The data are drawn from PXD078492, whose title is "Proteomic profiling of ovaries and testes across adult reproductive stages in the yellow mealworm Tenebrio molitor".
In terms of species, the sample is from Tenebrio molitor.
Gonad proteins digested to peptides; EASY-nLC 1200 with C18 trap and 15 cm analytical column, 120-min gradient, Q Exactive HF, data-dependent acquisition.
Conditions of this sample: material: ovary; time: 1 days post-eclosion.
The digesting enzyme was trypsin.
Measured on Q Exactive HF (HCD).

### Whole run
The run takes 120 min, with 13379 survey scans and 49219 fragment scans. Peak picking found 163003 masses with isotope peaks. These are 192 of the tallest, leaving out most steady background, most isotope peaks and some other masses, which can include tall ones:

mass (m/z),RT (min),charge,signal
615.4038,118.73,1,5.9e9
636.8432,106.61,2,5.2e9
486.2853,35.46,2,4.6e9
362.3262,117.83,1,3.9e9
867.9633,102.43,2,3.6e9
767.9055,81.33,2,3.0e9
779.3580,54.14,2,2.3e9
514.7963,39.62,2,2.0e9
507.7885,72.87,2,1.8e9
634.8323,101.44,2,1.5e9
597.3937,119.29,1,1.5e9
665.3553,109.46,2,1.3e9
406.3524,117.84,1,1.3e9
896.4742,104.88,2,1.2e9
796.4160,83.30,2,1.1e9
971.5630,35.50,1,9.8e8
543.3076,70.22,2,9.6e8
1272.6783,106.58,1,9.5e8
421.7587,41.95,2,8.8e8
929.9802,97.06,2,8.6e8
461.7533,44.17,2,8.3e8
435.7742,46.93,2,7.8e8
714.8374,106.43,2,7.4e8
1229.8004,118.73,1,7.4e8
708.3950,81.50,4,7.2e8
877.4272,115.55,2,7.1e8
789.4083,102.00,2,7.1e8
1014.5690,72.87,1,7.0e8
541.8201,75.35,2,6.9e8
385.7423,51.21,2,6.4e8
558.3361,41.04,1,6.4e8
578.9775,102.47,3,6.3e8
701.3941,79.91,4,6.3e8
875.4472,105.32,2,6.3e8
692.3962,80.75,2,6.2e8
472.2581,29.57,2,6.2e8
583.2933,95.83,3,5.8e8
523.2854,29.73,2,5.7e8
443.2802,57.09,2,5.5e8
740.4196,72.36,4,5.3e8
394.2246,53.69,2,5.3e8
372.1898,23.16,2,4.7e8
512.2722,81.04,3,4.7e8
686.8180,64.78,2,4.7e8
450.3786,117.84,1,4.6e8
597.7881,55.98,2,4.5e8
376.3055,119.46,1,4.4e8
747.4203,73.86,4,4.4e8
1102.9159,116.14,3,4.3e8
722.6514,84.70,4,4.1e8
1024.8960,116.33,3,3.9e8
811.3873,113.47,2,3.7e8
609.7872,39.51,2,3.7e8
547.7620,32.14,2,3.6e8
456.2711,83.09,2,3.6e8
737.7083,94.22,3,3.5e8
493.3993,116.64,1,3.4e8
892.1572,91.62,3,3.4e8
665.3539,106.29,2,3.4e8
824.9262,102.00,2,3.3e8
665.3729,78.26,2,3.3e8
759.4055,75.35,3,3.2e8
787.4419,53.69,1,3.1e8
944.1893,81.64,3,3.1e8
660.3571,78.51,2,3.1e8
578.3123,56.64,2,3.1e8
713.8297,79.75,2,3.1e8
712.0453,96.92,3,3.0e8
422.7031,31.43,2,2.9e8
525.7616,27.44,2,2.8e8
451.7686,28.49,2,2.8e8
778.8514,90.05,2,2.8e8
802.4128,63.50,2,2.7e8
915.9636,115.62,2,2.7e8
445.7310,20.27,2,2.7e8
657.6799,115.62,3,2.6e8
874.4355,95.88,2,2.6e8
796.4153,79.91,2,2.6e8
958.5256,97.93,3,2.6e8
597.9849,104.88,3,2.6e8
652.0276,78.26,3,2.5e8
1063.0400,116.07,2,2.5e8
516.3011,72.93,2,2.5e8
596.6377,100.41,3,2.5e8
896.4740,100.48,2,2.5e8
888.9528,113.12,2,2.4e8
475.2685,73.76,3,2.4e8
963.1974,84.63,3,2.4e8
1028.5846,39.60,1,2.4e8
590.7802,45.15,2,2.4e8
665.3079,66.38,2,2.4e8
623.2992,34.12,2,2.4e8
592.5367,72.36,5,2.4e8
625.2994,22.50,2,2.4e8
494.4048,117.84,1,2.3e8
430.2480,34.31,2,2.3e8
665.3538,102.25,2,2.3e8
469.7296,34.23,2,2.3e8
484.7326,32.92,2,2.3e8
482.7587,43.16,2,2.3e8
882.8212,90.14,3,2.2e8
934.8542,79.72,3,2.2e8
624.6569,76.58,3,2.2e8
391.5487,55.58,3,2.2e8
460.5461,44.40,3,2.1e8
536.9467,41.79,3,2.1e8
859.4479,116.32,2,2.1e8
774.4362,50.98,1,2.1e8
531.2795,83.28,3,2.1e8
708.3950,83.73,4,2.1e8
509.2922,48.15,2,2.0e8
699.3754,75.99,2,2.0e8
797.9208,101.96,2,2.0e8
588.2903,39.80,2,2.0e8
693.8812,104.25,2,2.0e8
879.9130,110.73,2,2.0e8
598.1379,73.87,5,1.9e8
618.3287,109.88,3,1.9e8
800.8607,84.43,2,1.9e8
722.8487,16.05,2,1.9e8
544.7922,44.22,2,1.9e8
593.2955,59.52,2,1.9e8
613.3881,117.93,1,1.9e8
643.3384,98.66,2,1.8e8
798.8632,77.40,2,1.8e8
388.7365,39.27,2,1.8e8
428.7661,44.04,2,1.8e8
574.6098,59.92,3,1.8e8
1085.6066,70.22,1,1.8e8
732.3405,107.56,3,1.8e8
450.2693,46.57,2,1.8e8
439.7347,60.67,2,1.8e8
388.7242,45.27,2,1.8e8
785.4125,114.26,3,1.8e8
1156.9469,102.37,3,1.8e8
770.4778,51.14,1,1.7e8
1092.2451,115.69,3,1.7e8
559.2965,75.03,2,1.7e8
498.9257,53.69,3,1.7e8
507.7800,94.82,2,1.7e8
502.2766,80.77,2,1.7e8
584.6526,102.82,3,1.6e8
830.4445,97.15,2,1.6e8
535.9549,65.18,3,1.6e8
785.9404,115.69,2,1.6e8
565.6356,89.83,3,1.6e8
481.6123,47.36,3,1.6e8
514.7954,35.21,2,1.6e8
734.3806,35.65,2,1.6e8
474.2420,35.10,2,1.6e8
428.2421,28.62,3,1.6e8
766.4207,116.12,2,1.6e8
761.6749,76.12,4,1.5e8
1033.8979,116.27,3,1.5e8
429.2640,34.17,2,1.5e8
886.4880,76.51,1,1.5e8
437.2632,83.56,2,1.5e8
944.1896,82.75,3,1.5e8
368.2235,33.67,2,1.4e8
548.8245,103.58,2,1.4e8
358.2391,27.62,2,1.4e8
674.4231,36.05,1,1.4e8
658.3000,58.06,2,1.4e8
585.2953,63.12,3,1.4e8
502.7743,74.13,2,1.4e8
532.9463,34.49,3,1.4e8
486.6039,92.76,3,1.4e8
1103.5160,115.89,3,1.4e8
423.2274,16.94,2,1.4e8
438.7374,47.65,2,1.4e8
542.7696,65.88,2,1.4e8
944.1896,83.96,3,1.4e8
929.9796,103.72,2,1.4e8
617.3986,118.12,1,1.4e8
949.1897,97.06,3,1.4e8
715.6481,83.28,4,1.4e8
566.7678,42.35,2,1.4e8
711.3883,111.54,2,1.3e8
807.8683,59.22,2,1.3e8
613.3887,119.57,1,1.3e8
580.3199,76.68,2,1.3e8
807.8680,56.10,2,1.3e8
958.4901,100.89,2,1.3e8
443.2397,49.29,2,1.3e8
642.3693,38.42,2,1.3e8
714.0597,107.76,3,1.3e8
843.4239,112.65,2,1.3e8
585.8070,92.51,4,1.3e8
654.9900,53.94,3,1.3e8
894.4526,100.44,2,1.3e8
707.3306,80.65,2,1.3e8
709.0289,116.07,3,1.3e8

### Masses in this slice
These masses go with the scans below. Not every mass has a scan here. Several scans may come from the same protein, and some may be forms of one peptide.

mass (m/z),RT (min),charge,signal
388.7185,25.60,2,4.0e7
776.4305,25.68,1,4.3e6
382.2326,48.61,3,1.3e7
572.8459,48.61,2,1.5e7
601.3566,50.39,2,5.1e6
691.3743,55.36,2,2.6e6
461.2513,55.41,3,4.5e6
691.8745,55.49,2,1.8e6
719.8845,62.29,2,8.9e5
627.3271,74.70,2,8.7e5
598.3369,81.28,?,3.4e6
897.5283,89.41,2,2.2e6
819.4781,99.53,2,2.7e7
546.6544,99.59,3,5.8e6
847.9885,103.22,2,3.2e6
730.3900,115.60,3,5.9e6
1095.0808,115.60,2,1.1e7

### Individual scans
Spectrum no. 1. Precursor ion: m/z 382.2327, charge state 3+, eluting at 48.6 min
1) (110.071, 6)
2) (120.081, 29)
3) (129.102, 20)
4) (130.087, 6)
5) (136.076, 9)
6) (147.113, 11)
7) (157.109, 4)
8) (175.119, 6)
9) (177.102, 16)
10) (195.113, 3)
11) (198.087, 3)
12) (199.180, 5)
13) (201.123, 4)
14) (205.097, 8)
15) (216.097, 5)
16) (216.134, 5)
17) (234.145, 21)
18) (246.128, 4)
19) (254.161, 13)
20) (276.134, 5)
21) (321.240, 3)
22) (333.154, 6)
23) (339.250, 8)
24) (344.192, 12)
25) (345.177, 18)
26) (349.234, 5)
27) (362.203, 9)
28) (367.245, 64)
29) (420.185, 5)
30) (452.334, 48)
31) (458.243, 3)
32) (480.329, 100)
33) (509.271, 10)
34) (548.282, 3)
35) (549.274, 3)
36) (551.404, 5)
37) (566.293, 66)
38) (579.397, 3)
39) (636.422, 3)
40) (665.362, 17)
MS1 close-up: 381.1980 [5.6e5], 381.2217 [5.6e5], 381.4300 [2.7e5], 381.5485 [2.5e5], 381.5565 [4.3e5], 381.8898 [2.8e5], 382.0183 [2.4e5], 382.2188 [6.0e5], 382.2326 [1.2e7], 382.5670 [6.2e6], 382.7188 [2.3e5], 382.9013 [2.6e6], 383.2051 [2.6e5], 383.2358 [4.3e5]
Top hit: RPLLVGFQSK
Match probability: 99%
From: Apolipophorin (GEV33_014302, A0A8J6LD42)
Assignments:
imm(F): 120.081
y1-H2O: 129.102
y1-NH3: 130.087
y1: 147.113
b3-H2O++: 175.119
GF-CO internal: 177.102
QS-H2O internal: 198.087
GF internal: 205.097
QS internal: 216.097
y2-H2O: 216.134
y2: 234.145
b2: 254.161
FQ internal: 276.134
GFQ internal: 333.154
a3: 339.250
y3-H2O: 344.192
y3-NH3: 345.177
b3-H2O: 349.234
y3: 362.203
b3: 367.245
GFQS internal: 420.185
a4: 452.334
b4: 480.329
y4: 509.271
y5-H2O: 548.282
a5: 551.404
y5: 566.293
b5: 579.397
b6: 636.422
y6: 665.362

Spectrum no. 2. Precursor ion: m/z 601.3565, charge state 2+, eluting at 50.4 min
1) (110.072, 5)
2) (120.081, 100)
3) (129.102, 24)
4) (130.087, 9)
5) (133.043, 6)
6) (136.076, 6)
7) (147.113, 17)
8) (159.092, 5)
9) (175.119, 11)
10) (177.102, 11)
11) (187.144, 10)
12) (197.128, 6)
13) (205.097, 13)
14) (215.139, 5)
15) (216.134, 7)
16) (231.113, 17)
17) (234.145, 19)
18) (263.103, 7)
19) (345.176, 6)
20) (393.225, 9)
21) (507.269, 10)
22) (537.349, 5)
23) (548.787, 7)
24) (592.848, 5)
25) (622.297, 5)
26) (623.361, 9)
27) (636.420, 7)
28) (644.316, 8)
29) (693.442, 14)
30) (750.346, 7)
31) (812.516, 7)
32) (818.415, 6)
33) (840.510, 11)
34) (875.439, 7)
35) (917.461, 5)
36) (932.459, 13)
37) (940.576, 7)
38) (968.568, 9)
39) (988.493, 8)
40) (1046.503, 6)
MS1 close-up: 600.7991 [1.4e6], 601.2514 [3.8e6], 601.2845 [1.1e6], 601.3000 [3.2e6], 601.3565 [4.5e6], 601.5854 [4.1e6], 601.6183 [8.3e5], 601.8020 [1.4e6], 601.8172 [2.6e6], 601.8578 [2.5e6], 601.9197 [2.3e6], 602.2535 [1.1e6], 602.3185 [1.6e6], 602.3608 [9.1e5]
Against scan 1, this peptide measures about 57.02 Da heavier. The peaks in common include that scan's y1 and y2. Shifted by that mass: scan 1's b4 to 537.349, b5 to 636.420, b6 to 693.442.
Top hit: [+57.0215]-RPLLVGFQSK
Match probability: 50%
From: Apolipophorin (GEV33_014302, A0A8J6LD42), if the peptide is right
Assignments:
imm(F): 120.081
y1-H2O: 129.102
y1-NH3: 130.087
y1: 147.113
GF-CO internal: 177.102
GF internal: 205.097
y2-H2O: 216.134
y2: 234.145
y3-NH3: 345.176
b4: 537.349
prec-NH3++: 592.848
b5: 636.420
b6: 693.442
a7: 812.516
b7: 840.510
a8: 940.576
b8: 968.568

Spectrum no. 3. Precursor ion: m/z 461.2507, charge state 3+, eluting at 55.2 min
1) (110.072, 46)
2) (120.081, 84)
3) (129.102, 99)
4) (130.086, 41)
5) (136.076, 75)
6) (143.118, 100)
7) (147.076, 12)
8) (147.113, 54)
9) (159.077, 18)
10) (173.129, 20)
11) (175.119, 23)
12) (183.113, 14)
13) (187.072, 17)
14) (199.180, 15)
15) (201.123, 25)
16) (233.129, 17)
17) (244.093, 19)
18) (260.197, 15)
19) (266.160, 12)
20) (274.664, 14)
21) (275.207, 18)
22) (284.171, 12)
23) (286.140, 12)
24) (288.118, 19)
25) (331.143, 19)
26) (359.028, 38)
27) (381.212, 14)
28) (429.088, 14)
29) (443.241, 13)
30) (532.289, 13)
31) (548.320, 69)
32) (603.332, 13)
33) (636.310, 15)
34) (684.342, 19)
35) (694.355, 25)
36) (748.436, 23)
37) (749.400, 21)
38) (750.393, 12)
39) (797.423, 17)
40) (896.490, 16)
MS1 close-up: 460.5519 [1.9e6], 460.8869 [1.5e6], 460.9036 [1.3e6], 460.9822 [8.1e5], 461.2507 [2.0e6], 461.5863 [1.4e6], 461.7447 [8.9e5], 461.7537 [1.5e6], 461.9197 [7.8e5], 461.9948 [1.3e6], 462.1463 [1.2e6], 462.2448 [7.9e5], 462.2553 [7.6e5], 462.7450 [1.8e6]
Top hit: VTGEVVLYMDKK
Match probability: 95%
From: Apolipophorin (GEV33_014302, A0A8J6LD42)
Assignments:
y1-H2O: 129.102
y1-NH3: 130.086
imm(Y): 136.076
y1: 147.113
a2: 173.129
b2-H2O: 183.113
b2: 201.123
y2: 275.207
GEV internal: 286.140
TGE internal: 288.118
y5: 684.342
y6: 797.423
y7: 896.490

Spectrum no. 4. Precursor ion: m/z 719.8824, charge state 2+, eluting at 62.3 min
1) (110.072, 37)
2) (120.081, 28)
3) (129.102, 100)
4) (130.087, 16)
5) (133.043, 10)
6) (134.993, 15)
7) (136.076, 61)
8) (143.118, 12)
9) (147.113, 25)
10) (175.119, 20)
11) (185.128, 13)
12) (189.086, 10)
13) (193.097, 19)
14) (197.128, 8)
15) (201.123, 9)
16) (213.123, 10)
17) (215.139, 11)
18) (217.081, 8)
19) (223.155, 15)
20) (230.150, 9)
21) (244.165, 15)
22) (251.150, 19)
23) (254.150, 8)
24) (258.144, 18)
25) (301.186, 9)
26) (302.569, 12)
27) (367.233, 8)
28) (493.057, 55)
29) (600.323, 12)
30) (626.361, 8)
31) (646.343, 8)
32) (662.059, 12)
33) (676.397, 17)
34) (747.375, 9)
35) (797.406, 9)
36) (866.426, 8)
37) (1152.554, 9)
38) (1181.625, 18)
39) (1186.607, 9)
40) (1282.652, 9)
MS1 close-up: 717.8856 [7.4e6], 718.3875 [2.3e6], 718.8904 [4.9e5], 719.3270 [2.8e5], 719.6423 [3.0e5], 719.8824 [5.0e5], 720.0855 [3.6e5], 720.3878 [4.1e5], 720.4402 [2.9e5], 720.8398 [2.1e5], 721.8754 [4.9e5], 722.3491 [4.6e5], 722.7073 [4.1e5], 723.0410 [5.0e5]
Top hit: unassigned

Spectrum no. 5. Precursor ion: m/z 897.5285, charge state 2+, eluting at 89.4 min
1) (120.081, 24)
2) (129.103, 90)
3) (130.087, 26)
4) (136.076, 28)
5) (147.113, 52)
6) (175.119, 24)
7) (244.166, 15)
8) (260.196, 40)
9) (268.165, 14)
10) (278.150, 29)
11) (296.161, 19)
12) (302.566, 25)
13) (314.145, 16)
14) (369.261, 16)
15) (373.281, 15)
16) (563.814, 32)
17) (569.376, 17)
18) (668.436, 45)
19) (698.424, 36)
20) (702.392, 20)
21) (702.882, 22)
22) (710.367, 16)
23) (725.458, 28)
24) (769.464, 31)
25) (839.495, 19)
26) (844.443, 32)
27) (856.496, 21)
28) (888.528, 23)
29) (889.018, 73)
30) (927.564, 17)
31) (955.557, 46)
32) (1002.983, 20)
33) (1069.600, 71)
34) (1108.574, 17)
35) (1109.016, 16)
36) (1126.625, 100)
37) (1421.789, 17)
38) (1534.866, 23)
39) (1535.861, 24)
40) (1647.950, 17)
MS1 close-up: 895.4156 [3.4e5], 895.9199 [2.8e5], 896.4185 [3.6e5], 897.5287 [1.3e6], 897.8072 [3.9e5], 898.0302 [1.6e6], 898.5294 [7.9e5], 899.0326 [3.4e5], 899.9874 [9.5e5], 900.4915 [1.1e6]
Top hit: RIVSLEASVNGPPTLLK
Match probability: 99%
From: Apolipophorin (GEV33_014302, A0A8J6LD42)
Assignments:
y1-H2O: 129.103
y1-NH3: 130.087
y1: 147.113
y2: 260.196
PPT-H2O internal: 278.150
PPT internal: 296.161
b3: 369.261
y3: 373.281
b11++: 563.814
b5: 569.376
y6: 668.436
b6: 698.424
b14-H2O++: 702.392
b14-NH3++: 702.882
y7: 725.458
b7: 769.464
y8: 839.495
b8: 856.496
prec-H2O++: 888.528
prec-NH3++: 889.018
a9: 927.564
b9: 955.557
b10: 1069.600
b11: 1126.625
b14: 1421.789
b15: 1534.866
b15 M+1: 1535.861
b16: 1647.950

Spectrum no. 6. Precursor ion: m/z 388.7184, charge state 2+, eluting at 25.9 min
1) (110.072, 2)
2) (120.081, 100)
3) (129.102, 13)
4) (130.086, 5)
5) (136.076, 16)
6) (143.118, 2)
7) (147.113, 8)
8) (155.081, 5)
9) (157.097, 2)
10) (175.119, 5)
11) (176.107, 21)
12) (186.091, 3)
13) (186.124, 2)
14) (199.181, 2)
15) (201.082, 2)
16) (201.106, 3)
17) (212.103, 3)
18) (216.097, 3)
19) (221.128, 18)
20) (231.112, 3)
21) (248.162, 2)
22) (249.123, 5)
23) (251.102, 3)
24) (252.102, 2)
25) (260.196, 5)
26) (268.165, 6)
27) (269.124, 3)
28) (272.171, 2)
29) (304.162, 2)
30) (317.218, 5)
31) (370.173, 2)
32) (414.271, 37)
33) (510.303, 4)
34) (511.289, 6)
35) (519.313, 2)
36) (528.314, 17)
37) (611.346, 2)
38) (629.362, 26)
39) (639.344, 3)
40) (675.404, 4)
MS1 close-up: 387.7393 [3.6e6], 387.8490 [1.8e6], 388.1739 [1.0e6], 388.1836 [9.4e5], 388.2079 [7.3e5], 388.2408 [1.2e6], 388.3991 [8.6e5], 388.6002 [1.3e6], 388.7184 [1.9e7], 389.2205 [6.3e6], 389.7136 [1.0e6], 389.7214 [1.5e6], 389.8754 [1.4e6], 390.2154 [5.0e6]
Top hit: FTNPGLK
Match probability: 99%
From: Apolipophorin (GEV33_014302, A0A8J6LD42)
Assignments:
imm(F): 120.081
y1-H2O: 129.102
y1-NH3: 130.086
y1: 147.113
PG internal: 155.081
NP internal: 212.103
TN internal: 216.097
a2: 221.128
b2-H2O: 231.112
b2: 249.123
y2: 260.196
PGL internal: 268.165
NPG internal: 269.124
y3: 317.218
TNPG internal: 370.173
y4: 414.271
y5-NH3: 511.289
y5: 528.314
y6-H2O: 611.346
y6: 629.362

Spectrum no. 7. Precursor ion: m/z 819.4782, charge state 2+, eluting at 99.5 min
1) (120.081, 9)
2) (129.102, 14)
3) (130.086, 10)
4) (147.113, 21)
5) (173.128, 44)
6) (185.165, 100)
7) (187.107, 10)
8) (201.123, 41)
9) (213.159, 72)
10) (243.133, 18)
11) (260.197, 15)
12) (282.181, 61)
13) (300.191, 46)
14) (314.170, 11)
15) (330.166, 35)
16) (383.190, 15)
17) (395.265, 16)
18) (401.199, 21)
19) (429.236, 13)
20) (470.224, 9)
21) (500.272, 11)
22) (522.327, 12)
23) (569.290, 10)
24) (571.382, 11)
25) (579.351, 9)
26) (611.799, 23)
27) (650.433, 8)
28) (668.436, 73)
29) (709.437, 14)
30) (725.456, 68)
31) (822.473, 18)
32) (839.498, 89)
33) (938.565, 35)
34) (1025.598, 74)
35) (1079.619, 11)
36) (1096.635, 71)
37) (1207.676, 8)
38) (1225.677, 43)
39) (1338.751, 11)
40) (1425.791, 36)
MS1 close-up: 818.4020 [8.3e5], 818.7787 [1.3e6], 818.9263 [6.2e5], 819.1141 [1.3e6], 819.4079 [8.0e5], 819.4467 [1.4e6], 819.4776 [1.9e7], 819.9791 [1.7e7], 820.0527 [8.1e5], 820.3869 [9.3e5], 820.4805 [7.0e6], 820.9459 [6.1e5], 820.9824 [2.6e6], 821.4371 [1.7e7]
Against scan 5, the neutral mass is about 156.10 Da lighter. Shared peaks include that scan's y1, y2, y6, y7 and y8. Shifted by that mass: scan 5's b3 to 213.159 (b2 here).
Top hit: IVSLEASVNGPPTLLK
Match probability: 99%
From: Apolipophorin (GEV33_014302, A0A8J6LD42)
Assignments:
y1-H2O: 129.102
y1-NH3: 130.086
y1: 147.113
SL-CO internal: 173.128
a2: 185.165
VS internal: 187.107
SL internal: 201.123
b2: 213.159
LE internal: 243.133
y2: 260.197
b3-H2O: 282.181
b3: 300.191
LEA internal: 314.170
SLE internal: 330.166
b4-H2O: 395.265
SLEA internal: 401.199
VSLE internal: 429.236
PPTLL internal: 522.327
y5: 571.382
y6: 668.436
y7: 725.456
y8-NH3: 822.473
y8: 839.498
y9: 938.565
y10: 1025.598
y11: 1096.635
y12-H2O: 1207.676
y12: 1225.677
y13: 1338.751
y14: 1425.791

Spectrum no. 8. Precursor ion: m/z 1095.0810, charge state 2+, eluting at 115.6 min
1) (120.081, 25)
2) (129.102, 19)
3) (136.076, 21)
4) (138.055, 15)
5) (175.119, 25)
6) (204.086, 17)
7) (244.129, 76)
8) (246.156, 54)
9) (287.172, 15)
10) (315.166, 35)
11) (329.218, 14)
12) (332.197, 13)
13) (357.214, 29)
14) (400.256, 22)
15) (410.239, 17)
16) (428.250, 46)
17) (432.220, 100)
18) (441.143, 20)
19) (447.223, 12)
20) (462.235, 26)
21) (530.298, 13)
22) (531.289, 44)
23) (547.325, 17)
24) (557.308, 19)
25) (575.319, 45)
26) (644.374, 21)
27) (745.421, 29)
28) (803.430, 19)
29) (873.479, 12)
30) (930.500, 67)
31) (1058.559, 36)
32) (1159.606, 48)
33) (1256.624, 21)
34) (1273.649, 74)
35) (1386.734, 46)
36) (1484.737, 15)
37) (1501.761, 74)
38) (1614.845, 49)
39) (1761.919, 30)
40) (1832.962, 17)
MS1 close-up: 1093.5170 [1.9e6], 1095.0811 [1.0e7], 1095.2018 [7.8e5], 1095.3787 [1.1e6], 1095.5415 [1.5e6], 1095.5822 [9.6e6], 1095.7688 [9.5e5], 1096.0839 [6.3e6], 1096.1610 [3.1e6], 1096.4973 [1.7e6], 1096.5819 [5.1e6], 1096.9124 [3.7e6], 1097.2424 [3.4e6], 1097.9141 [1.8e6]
Top hit: SGVIAFLDLNTQGQTLVGEAR
Match probability: 99%
From: Apolipophorin (GEV33_014302, A0A8J6LD42)
Assignments:
imm(F): 120.081
y1: 175.119
b3: 244.129
y2: 246.156
a4: 329.218
IAF internal: 332.197
b4: 357.214
a5: 400.256
b5-H2O: 410.239
b5: 428.250
y4: 432.220
AFLD internal: 447.223
y5: 531.289
a6: 547.325
b6-H2O: 557.308
b6: 575.319
y6: 644.374
y7: 745.421
b8: 803.430
y8: 873.479
y9: 930.500
y10: 1058.559
y11: 1159.606
y12-NH3: 1256.624
y12: 1273.649
y13: 1386.734
y14-NH3: 1484.737
y14: 1501.761
y15: 1614.845
y16: 1761.919
y17: 1832.962

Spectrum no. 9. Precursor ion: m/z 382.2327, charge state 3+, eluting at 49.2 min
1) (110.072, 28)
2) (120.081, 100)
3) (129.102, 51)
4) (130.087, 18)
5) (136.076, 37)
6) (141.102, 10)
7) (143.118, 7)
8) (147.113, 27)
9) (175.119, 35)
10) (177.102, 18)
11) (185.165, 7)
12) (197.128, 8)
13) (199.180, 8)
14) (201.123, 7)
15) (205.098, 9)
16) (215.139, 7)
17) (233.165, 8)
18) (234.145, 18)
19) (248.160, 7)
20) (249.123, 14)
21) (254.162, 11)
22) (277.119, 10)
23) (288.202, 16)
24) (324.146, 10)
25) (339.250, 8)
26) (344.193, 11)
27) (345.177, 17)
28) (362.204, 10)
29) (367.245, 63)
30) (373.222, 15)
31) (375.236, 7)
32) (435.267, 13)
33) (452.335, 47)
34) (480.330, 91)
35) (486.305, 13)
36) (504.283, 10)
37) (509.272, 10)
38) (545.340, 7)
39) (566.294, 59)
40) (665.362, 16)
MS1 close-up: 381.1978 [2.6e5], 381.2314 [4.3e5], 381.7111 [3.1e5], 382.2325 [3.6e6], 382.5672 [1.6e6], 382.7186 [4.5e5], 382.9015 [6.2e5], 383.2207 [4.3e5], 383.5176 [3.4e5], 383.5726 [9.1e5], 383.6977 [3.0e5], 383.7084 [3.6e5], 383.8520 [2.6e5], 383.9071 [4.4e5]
The same precursor as scan 1. Recurring here: scan 1's b3, b4, y1, y2, y3, y4, y5 and y6.
Top hit: RPLLVGFQSK
Match probability: 99%
From: Apolipophorin (GEV33_014302, A0A8J6LD42)
Assignments:
imm(F): 120.081
y1-H2O: 129.102
y1-NH3: 130.087
y1: 147.113
b3-H2O++: 175.119
GF-CO internal: 177.102
GF internal: 205.098
y2: 234.145
b2: 254.162
a3: 339.250
y3-H2O: 344.193
y3-NH3: 345.177
y3: 362.204
b3: 367.245
a4: 452.335
b4: 480.330
y4: 509.272
y5: 566.294
y6: 665.362

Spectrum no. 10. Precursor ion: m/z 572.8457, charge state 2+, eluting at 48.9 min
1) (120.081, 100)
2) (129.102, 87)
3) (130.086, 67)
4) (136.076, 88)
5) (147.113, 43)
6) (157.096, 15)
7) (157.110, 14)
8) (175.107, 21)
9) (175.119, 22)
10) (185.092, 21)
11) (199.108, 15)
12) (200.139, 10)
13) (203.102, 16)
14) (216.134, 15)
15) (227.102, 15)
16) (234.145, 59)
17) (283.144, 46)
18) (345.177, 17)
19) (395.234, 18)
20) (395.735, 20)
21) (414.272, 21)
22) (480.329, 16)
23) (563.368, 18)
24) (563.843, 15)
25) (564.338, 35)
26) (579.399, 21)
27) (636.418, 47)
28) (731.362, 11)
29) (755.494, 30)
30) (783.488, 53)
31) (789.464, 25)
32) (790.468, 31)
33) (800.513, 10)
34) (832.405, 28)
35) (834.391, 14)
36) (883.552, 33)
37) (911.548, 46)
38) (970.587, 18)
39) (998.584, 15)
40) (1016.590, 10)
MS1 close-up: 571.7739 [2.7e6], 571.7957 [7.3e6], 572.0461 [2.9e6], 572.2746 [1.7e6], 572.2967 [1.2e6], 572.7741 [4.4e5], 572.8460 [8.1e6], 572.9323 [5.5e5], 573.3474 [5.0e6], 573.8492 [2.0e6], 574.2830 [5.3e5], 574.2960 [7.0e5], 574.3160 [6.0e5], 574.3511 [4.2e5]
The same neutral mass as scan 1, in a different charge state and at about the same time. Recurring here: that scan's b4, b5, b6, y1 and y2.
Top hit: RPLLVGFQSK
Match probability: 99%
From: Apolipophorin (GEV33_014302, A0A8J6LD42)
Assignments:
imm(F): 120.081
y1-H2O: 129.102
y1-NH3: 130.086
y1: 147.113
VG internal: 157.096
y2-H2O: 216.134
y2: 234.145
y3-NH3: 345.177
b4: 480.329
prec-H2O++: 563.843
prec-NH3++: 564.338
b5: 579.399
b6: 636.418
a7: 755.494
b7: 783.488
a8: 883.552
b8: 911.548
a9: 970.587
b9: 998.584

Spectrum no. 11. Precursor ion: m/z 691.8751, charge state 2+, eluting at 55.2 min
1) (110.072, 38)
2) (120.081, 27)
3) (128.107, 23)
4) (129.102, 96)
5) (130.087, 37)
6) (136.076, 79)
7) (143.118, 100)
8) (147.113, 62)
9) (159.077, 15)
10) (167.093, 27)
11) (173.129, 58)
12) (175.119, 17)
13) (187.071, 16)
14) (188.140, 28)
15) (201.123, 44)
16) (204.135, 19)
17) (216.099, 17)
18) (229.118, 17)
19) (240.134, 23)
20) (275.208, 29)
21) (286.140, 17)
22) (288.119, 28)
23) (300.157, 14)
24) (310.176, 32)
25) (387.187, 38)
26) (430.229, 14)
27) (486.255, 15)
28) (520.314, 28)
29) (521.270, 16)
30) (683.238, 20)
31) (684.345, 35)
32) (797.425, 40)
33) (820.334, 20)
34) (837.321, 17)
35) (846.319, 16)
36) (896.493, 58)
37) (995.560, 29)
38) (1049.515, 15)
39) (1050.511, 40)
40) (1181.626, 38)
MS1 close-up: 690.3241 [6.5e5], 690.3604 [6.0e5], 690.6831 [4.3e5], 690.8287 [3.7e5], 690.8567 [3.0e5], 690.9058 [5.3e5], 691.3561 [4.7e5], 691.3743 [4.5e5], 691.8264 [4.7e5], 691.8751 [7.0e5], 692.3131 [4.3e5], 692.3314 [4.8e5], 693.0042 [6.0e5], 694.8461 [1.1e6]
Top hit: VTGEVVLYMDKK isolated at M+1
Match probability: 99%
From: Apolipophorin (GEV33_014302, A0A8J6LD42)
Assignments:
y1-H2O: 129.102
y1-NH3: 130.087
imm(Y): 136.076
y1: 147.113
TG internal: 159.077
a2: 173.129
GE internal: 187.071
b2: 201.123
EV internal: 229.118
b3-H2O: 240.134
y2: 275.208
GEV internal: 286.140
TGE internal: 288.119
b4: 387.187
b5: 486.255
y4: 521.270
y5: 684.345
y6: 797.425
y7: 896.493
y8: 995.560
y10: 1181.626

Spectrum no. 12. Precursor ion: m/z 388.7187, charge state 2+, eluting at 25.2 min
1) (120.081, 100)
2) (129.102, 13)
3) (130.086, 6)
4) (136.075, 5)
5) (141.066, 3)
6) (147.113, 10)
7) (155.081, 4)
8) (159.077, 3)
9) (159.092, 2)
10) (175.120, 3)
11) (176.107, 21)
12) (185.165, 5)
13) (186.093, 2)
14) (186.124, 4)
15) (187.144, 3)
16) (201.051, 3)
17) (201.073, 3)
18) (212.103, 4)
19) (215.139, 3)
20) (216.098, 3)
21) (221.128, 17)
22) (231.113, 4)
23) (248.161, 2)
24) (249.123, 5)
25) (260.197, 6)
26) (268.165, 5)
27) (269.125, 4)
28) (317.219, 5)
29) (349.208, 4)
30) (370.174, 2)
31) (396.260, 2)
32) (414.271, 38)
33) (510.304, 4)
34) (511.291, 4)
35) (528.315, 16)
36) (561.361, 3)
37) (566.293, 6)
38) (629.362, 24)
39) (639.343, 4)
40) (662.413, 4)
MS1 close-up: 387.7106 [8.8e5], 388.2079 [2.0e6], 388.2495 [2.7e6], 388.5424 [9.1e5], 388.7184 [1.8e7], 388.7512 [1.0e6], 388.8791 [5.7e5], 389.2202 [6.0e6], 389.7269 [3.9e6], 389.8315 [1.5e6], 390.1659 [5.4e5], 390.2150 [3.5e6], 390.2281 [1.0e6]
Same precursor as scan 6. The peaks in common include scan 6's b2, y1, y2, y3, y4, y5 and y6.
Top hit: FTNPGLK
Match probability: 99%
From: Apolipophorin (GEV33_014302, A0A8J6LD42)
Assignments:
imm(F): 120.081
y1-H2O: 129.102
y1-NH3: 130.086
y1: 147.113
PG internal: 155.081
NP internal: 212.103
TN internal: 216.098
a2: 221.128
b2-H2O: 231.113
b2: 249.123
y2: 260.197
PGL internal: 268.165
NPG internal: 269.125
y3: 317.219
TNPG internal: 370.174
y4-H2O: 396.260
y4: 414.271
y5-NH3: 511.291
y5: 528.315
y6: 629.362

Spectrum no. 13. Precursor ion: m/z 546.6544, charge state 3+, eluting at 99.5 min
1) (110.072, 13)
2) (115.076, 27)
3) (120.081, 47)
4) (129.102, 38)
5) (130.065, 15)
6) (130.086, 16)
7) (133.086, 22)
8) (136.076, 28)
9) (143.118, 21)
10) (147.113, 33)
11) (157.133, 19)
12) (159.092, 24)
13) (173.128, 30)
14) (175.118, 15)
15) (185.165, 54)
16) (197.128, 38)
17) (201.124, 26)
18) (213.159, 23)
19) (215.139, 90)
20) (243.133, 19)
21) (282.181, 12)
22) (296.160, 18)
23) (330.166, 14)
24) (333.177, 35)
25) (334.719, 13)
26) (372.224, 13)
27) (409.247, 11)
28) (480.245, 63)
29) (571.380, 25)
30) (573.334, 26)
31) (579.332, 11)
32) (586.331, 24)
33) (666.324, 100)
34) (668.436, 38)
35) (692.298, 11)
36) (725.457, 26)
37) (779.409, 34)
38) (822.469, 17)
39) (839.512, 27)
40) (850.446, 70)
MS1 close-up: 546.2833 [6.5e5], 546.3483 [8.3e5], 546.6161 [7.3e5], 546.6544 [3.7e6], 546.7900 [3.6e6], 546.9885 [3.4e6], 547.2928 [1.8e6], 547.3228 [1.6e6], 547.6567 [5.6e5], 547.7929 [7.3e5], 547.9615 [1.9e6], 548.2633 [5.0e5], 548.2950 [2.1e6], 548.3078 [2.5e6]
The same neutral mass as scan 7, in a different charge state and at about the same time. Shared peaks include scan 7's b2, y1, y5, y6, y7 and y8.
Top hit: IVSLEASVNGPPTLLK
Match probability: 90%
From: Apolipophorin (GEV33_014302, A0A8J6LD42)
Assignments:
y1-H2O: 129.102
y1-NH3: 130.086
y1: 147.113
a2: 185.165
b2: 213.159
b3-H2O: 282.181
PPT internal: 296.160
SLE internal: 330.166
y6++: 334.719
PPTL internal: 409.247
y5: 571.380
y6: 668.436
y7: 725.457
y8-NH3: 822.469
y8: 839.512

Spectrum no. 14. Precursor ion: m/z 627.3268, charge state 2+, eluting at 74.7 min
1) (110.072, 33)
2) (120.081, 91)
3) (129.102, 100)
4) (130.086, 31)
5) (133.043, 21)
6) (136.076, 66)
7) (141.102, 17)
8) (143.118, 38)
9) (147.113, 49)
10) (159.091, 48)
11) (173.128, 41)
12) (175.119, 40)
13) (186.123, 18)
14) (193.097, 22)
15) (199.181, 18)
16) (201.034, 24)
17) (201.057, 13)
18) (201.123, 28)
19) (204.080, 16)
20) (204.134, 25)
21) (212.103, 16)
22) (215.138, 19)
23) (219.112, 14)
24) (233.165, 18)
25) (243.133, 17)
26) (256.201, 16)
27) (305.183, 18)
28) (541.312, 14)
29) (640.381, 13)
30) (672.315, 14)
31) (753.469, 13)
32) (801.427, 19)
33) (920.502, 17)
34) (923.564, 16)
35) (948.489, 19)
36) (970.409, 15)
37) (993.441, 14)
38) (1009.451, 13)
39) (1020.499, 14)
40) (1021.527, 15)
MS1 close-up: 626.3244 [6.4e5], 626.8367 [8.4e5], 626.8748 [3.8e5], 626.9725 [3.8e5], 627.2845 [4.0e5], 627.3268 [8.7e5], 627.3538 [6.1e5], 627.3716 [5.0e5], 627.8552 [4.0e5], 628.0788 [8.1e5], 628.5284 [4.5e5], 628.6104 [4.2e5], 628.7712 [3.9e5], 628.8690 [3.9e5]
Top hit: unassigned

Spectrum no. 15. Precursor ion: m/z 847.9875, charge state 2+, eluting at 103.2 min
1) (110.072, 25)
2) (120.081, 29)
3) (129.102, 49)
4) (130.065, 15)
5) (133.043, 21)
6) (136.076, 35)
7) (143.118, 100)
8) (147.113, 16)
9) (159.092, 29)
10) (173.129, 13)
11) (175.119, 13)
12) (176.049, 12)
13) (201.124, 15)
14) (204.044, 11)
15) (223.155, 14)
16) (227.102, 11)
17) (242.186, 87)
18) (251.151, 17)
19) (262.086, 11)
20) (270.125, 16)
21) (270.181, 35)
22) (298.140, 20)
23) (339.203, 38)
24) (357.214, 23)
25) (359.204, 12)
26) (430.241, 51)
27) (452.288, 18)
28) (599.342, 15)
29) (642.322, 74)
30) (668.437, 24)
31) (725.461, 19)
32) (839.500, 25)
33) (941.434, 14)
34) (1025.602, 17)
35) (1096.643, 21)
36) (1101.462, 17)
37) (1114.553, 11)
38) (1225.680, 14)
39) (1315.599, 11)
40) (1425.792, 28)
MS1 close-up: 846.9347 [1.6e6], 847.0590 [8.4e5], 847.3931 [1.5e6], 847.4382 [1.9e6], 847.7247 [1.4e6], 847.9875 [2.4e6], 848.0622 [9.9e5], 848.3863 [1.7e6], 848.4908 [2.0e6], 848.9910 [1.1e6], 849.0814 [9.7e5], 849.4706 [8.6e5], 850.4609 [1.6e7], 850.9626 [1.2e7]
Compared with scan 7, this peptide measures about 57.02 Da heavier. Shared peaks include that scan's y1, y6, y7, y8, y10, y11, y12 and y14. Shifted by that mass: that scan's b2 to 270.181, b3 to 357.214.
Top hit: [+57.0215]-IVSLEASVNGPPTLLK
Match probability: 70%
From: Apolipophorin (GEV33_014302, A0A8J6LD42), if the peptide is right
Assignments:
y1-H2O: 129.102
a1: 143.118
y1: 147.113
SL-CO internal: 173.129
SL internal: 201.124
a2: 242.186
b2: 270.181
b3-H2O: 339.203
b3: 357.214
b4-H2O: 452.288
b5: 599.342
y6: 668.437
y7: 725.461
y8: 839.500
y10: 1025.602
y11: 1096.643
y12: 1225.680
y14: 1425.792

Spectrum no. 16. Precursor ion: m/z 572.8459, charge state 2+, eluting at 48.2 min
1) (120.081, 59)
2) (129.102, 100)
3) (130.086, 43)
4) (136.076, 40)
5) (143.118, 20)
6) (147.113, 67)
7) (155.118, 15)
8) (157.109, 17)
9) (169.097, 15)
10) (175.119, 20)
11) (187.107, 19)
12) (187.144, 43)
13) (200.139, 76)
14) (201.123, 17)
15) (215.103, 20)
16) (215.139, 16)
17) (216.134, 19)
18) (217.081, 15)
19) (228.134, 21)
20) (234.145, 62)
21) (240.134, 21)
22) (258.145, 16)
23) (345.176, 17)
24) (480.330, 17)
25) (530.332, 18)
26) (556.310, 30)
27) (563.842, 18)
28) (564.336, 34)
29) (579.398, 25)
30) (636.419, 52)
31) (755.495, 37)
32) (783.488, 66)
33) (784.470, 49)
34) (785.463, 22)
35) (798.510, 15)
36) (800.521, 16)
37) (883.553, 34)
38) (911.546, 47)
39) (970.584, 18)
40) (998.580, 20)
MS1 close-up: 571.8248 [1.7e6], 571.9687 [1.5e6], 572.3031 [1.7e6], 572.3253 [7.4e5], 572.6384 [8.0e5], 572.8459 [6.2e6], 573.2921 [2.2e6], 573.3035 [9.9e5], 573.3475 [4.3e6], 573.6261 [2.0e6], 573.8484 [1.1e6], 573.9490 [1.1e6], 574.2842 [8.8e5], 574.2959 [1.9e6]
The same precursor as scan 10. Shared peaks include that scan's b4, b5, b6, b7, b8, b9, y1 and y2.
Top hit: RPLLVGFQSK
Match probability: 99%
From: Apolipophorin (GEV33_014302, A0A8J6LD42)
Assignments:
imm(F): 120.081
y1-H2O: 129.102
y1-NH3: 130.086
y1: 147.113
y2-H2O: 216.134
y2: 234.145
y3-NH3: 345.176
b4: 480.330
prec-H2O++: 563.842
prec-NH3++: 564.336
b5: 579.398
b6: 636.419
a7: 755.495
b7: 783.488
a8: 883.553
b8: 911.546
a9: 970.584
b9: 998.580

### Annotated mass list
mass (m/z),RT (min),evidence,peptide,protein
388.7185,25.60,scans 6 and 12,FTNPGLK,Apolipophorin (A0A8J6LD42)
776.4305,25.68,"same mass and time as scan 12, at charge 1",FTNPGLK,Apolipophorin (A0A8J6LD42)
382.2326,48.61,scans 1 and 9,RPLLVGFQSK,Apolipophorin (A0A8J6LD42)
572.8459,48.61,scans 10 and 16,RPLLVGFQSK,Apolipophorin (A0A8J6LD42)
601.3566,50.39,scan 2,[+57.0215]-RPLLVGFQSK (uncertain),"Apolipophorin (A0A8J6LD42), if the peptide is right"
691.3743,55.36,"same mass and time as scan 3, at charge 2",VTGEVVLYMDKK,Apolipophorin (A0A8J6LD42)
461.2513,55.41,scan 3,VTGEVVLYMDKK,Apolipophorin (A0A8J6LD42)
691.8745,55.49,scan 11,VTGEVVLYMDKK isolated at M+1,Apolipophorin (A0A8J6LD42)
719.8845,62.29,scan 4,unassigned,-
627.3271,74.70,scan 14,unassigned,-
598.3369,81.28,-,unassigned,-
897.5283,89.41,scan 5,RIVSLEASVNGPPTLLK,Apolipophorin (A0A8J6LD42)
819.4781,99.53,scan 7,IVSLEASVNGPPTLLK,Apolipophorin (A0A8J6LD42)
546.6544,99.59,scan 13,IVSLEASVNGPPTLLK,Apolipophorin (A0A8J6LD42)
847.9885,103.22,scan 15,[+57.0215]-IVSLEASVNGPPTLLK (uncertain),"Apolipophorin (A0A8J6LD42), if the peptide is right"
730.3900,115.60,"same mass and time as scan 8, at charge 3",SGVIAFLDLNTQGQTLVGEAR,Apolipophorin (A0A8J6LD42)
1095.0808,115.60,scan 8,SGVIAFLDLNTQGQTLVGEAR,Apolipophorin (A0A8J6LD42)

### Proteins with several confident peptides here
- Scans 1, 3, 5, 6, 7, 8, 9, 10, 11, 12, 13 and 16: 6 peptides of Apolipophorin (GEV33_014302, A0A8J6LD42). These scans cover residues 2136-2152, 2157-2168 and 2175-2212 of its 3355 residues. Scans 2 and 15 may belong here too.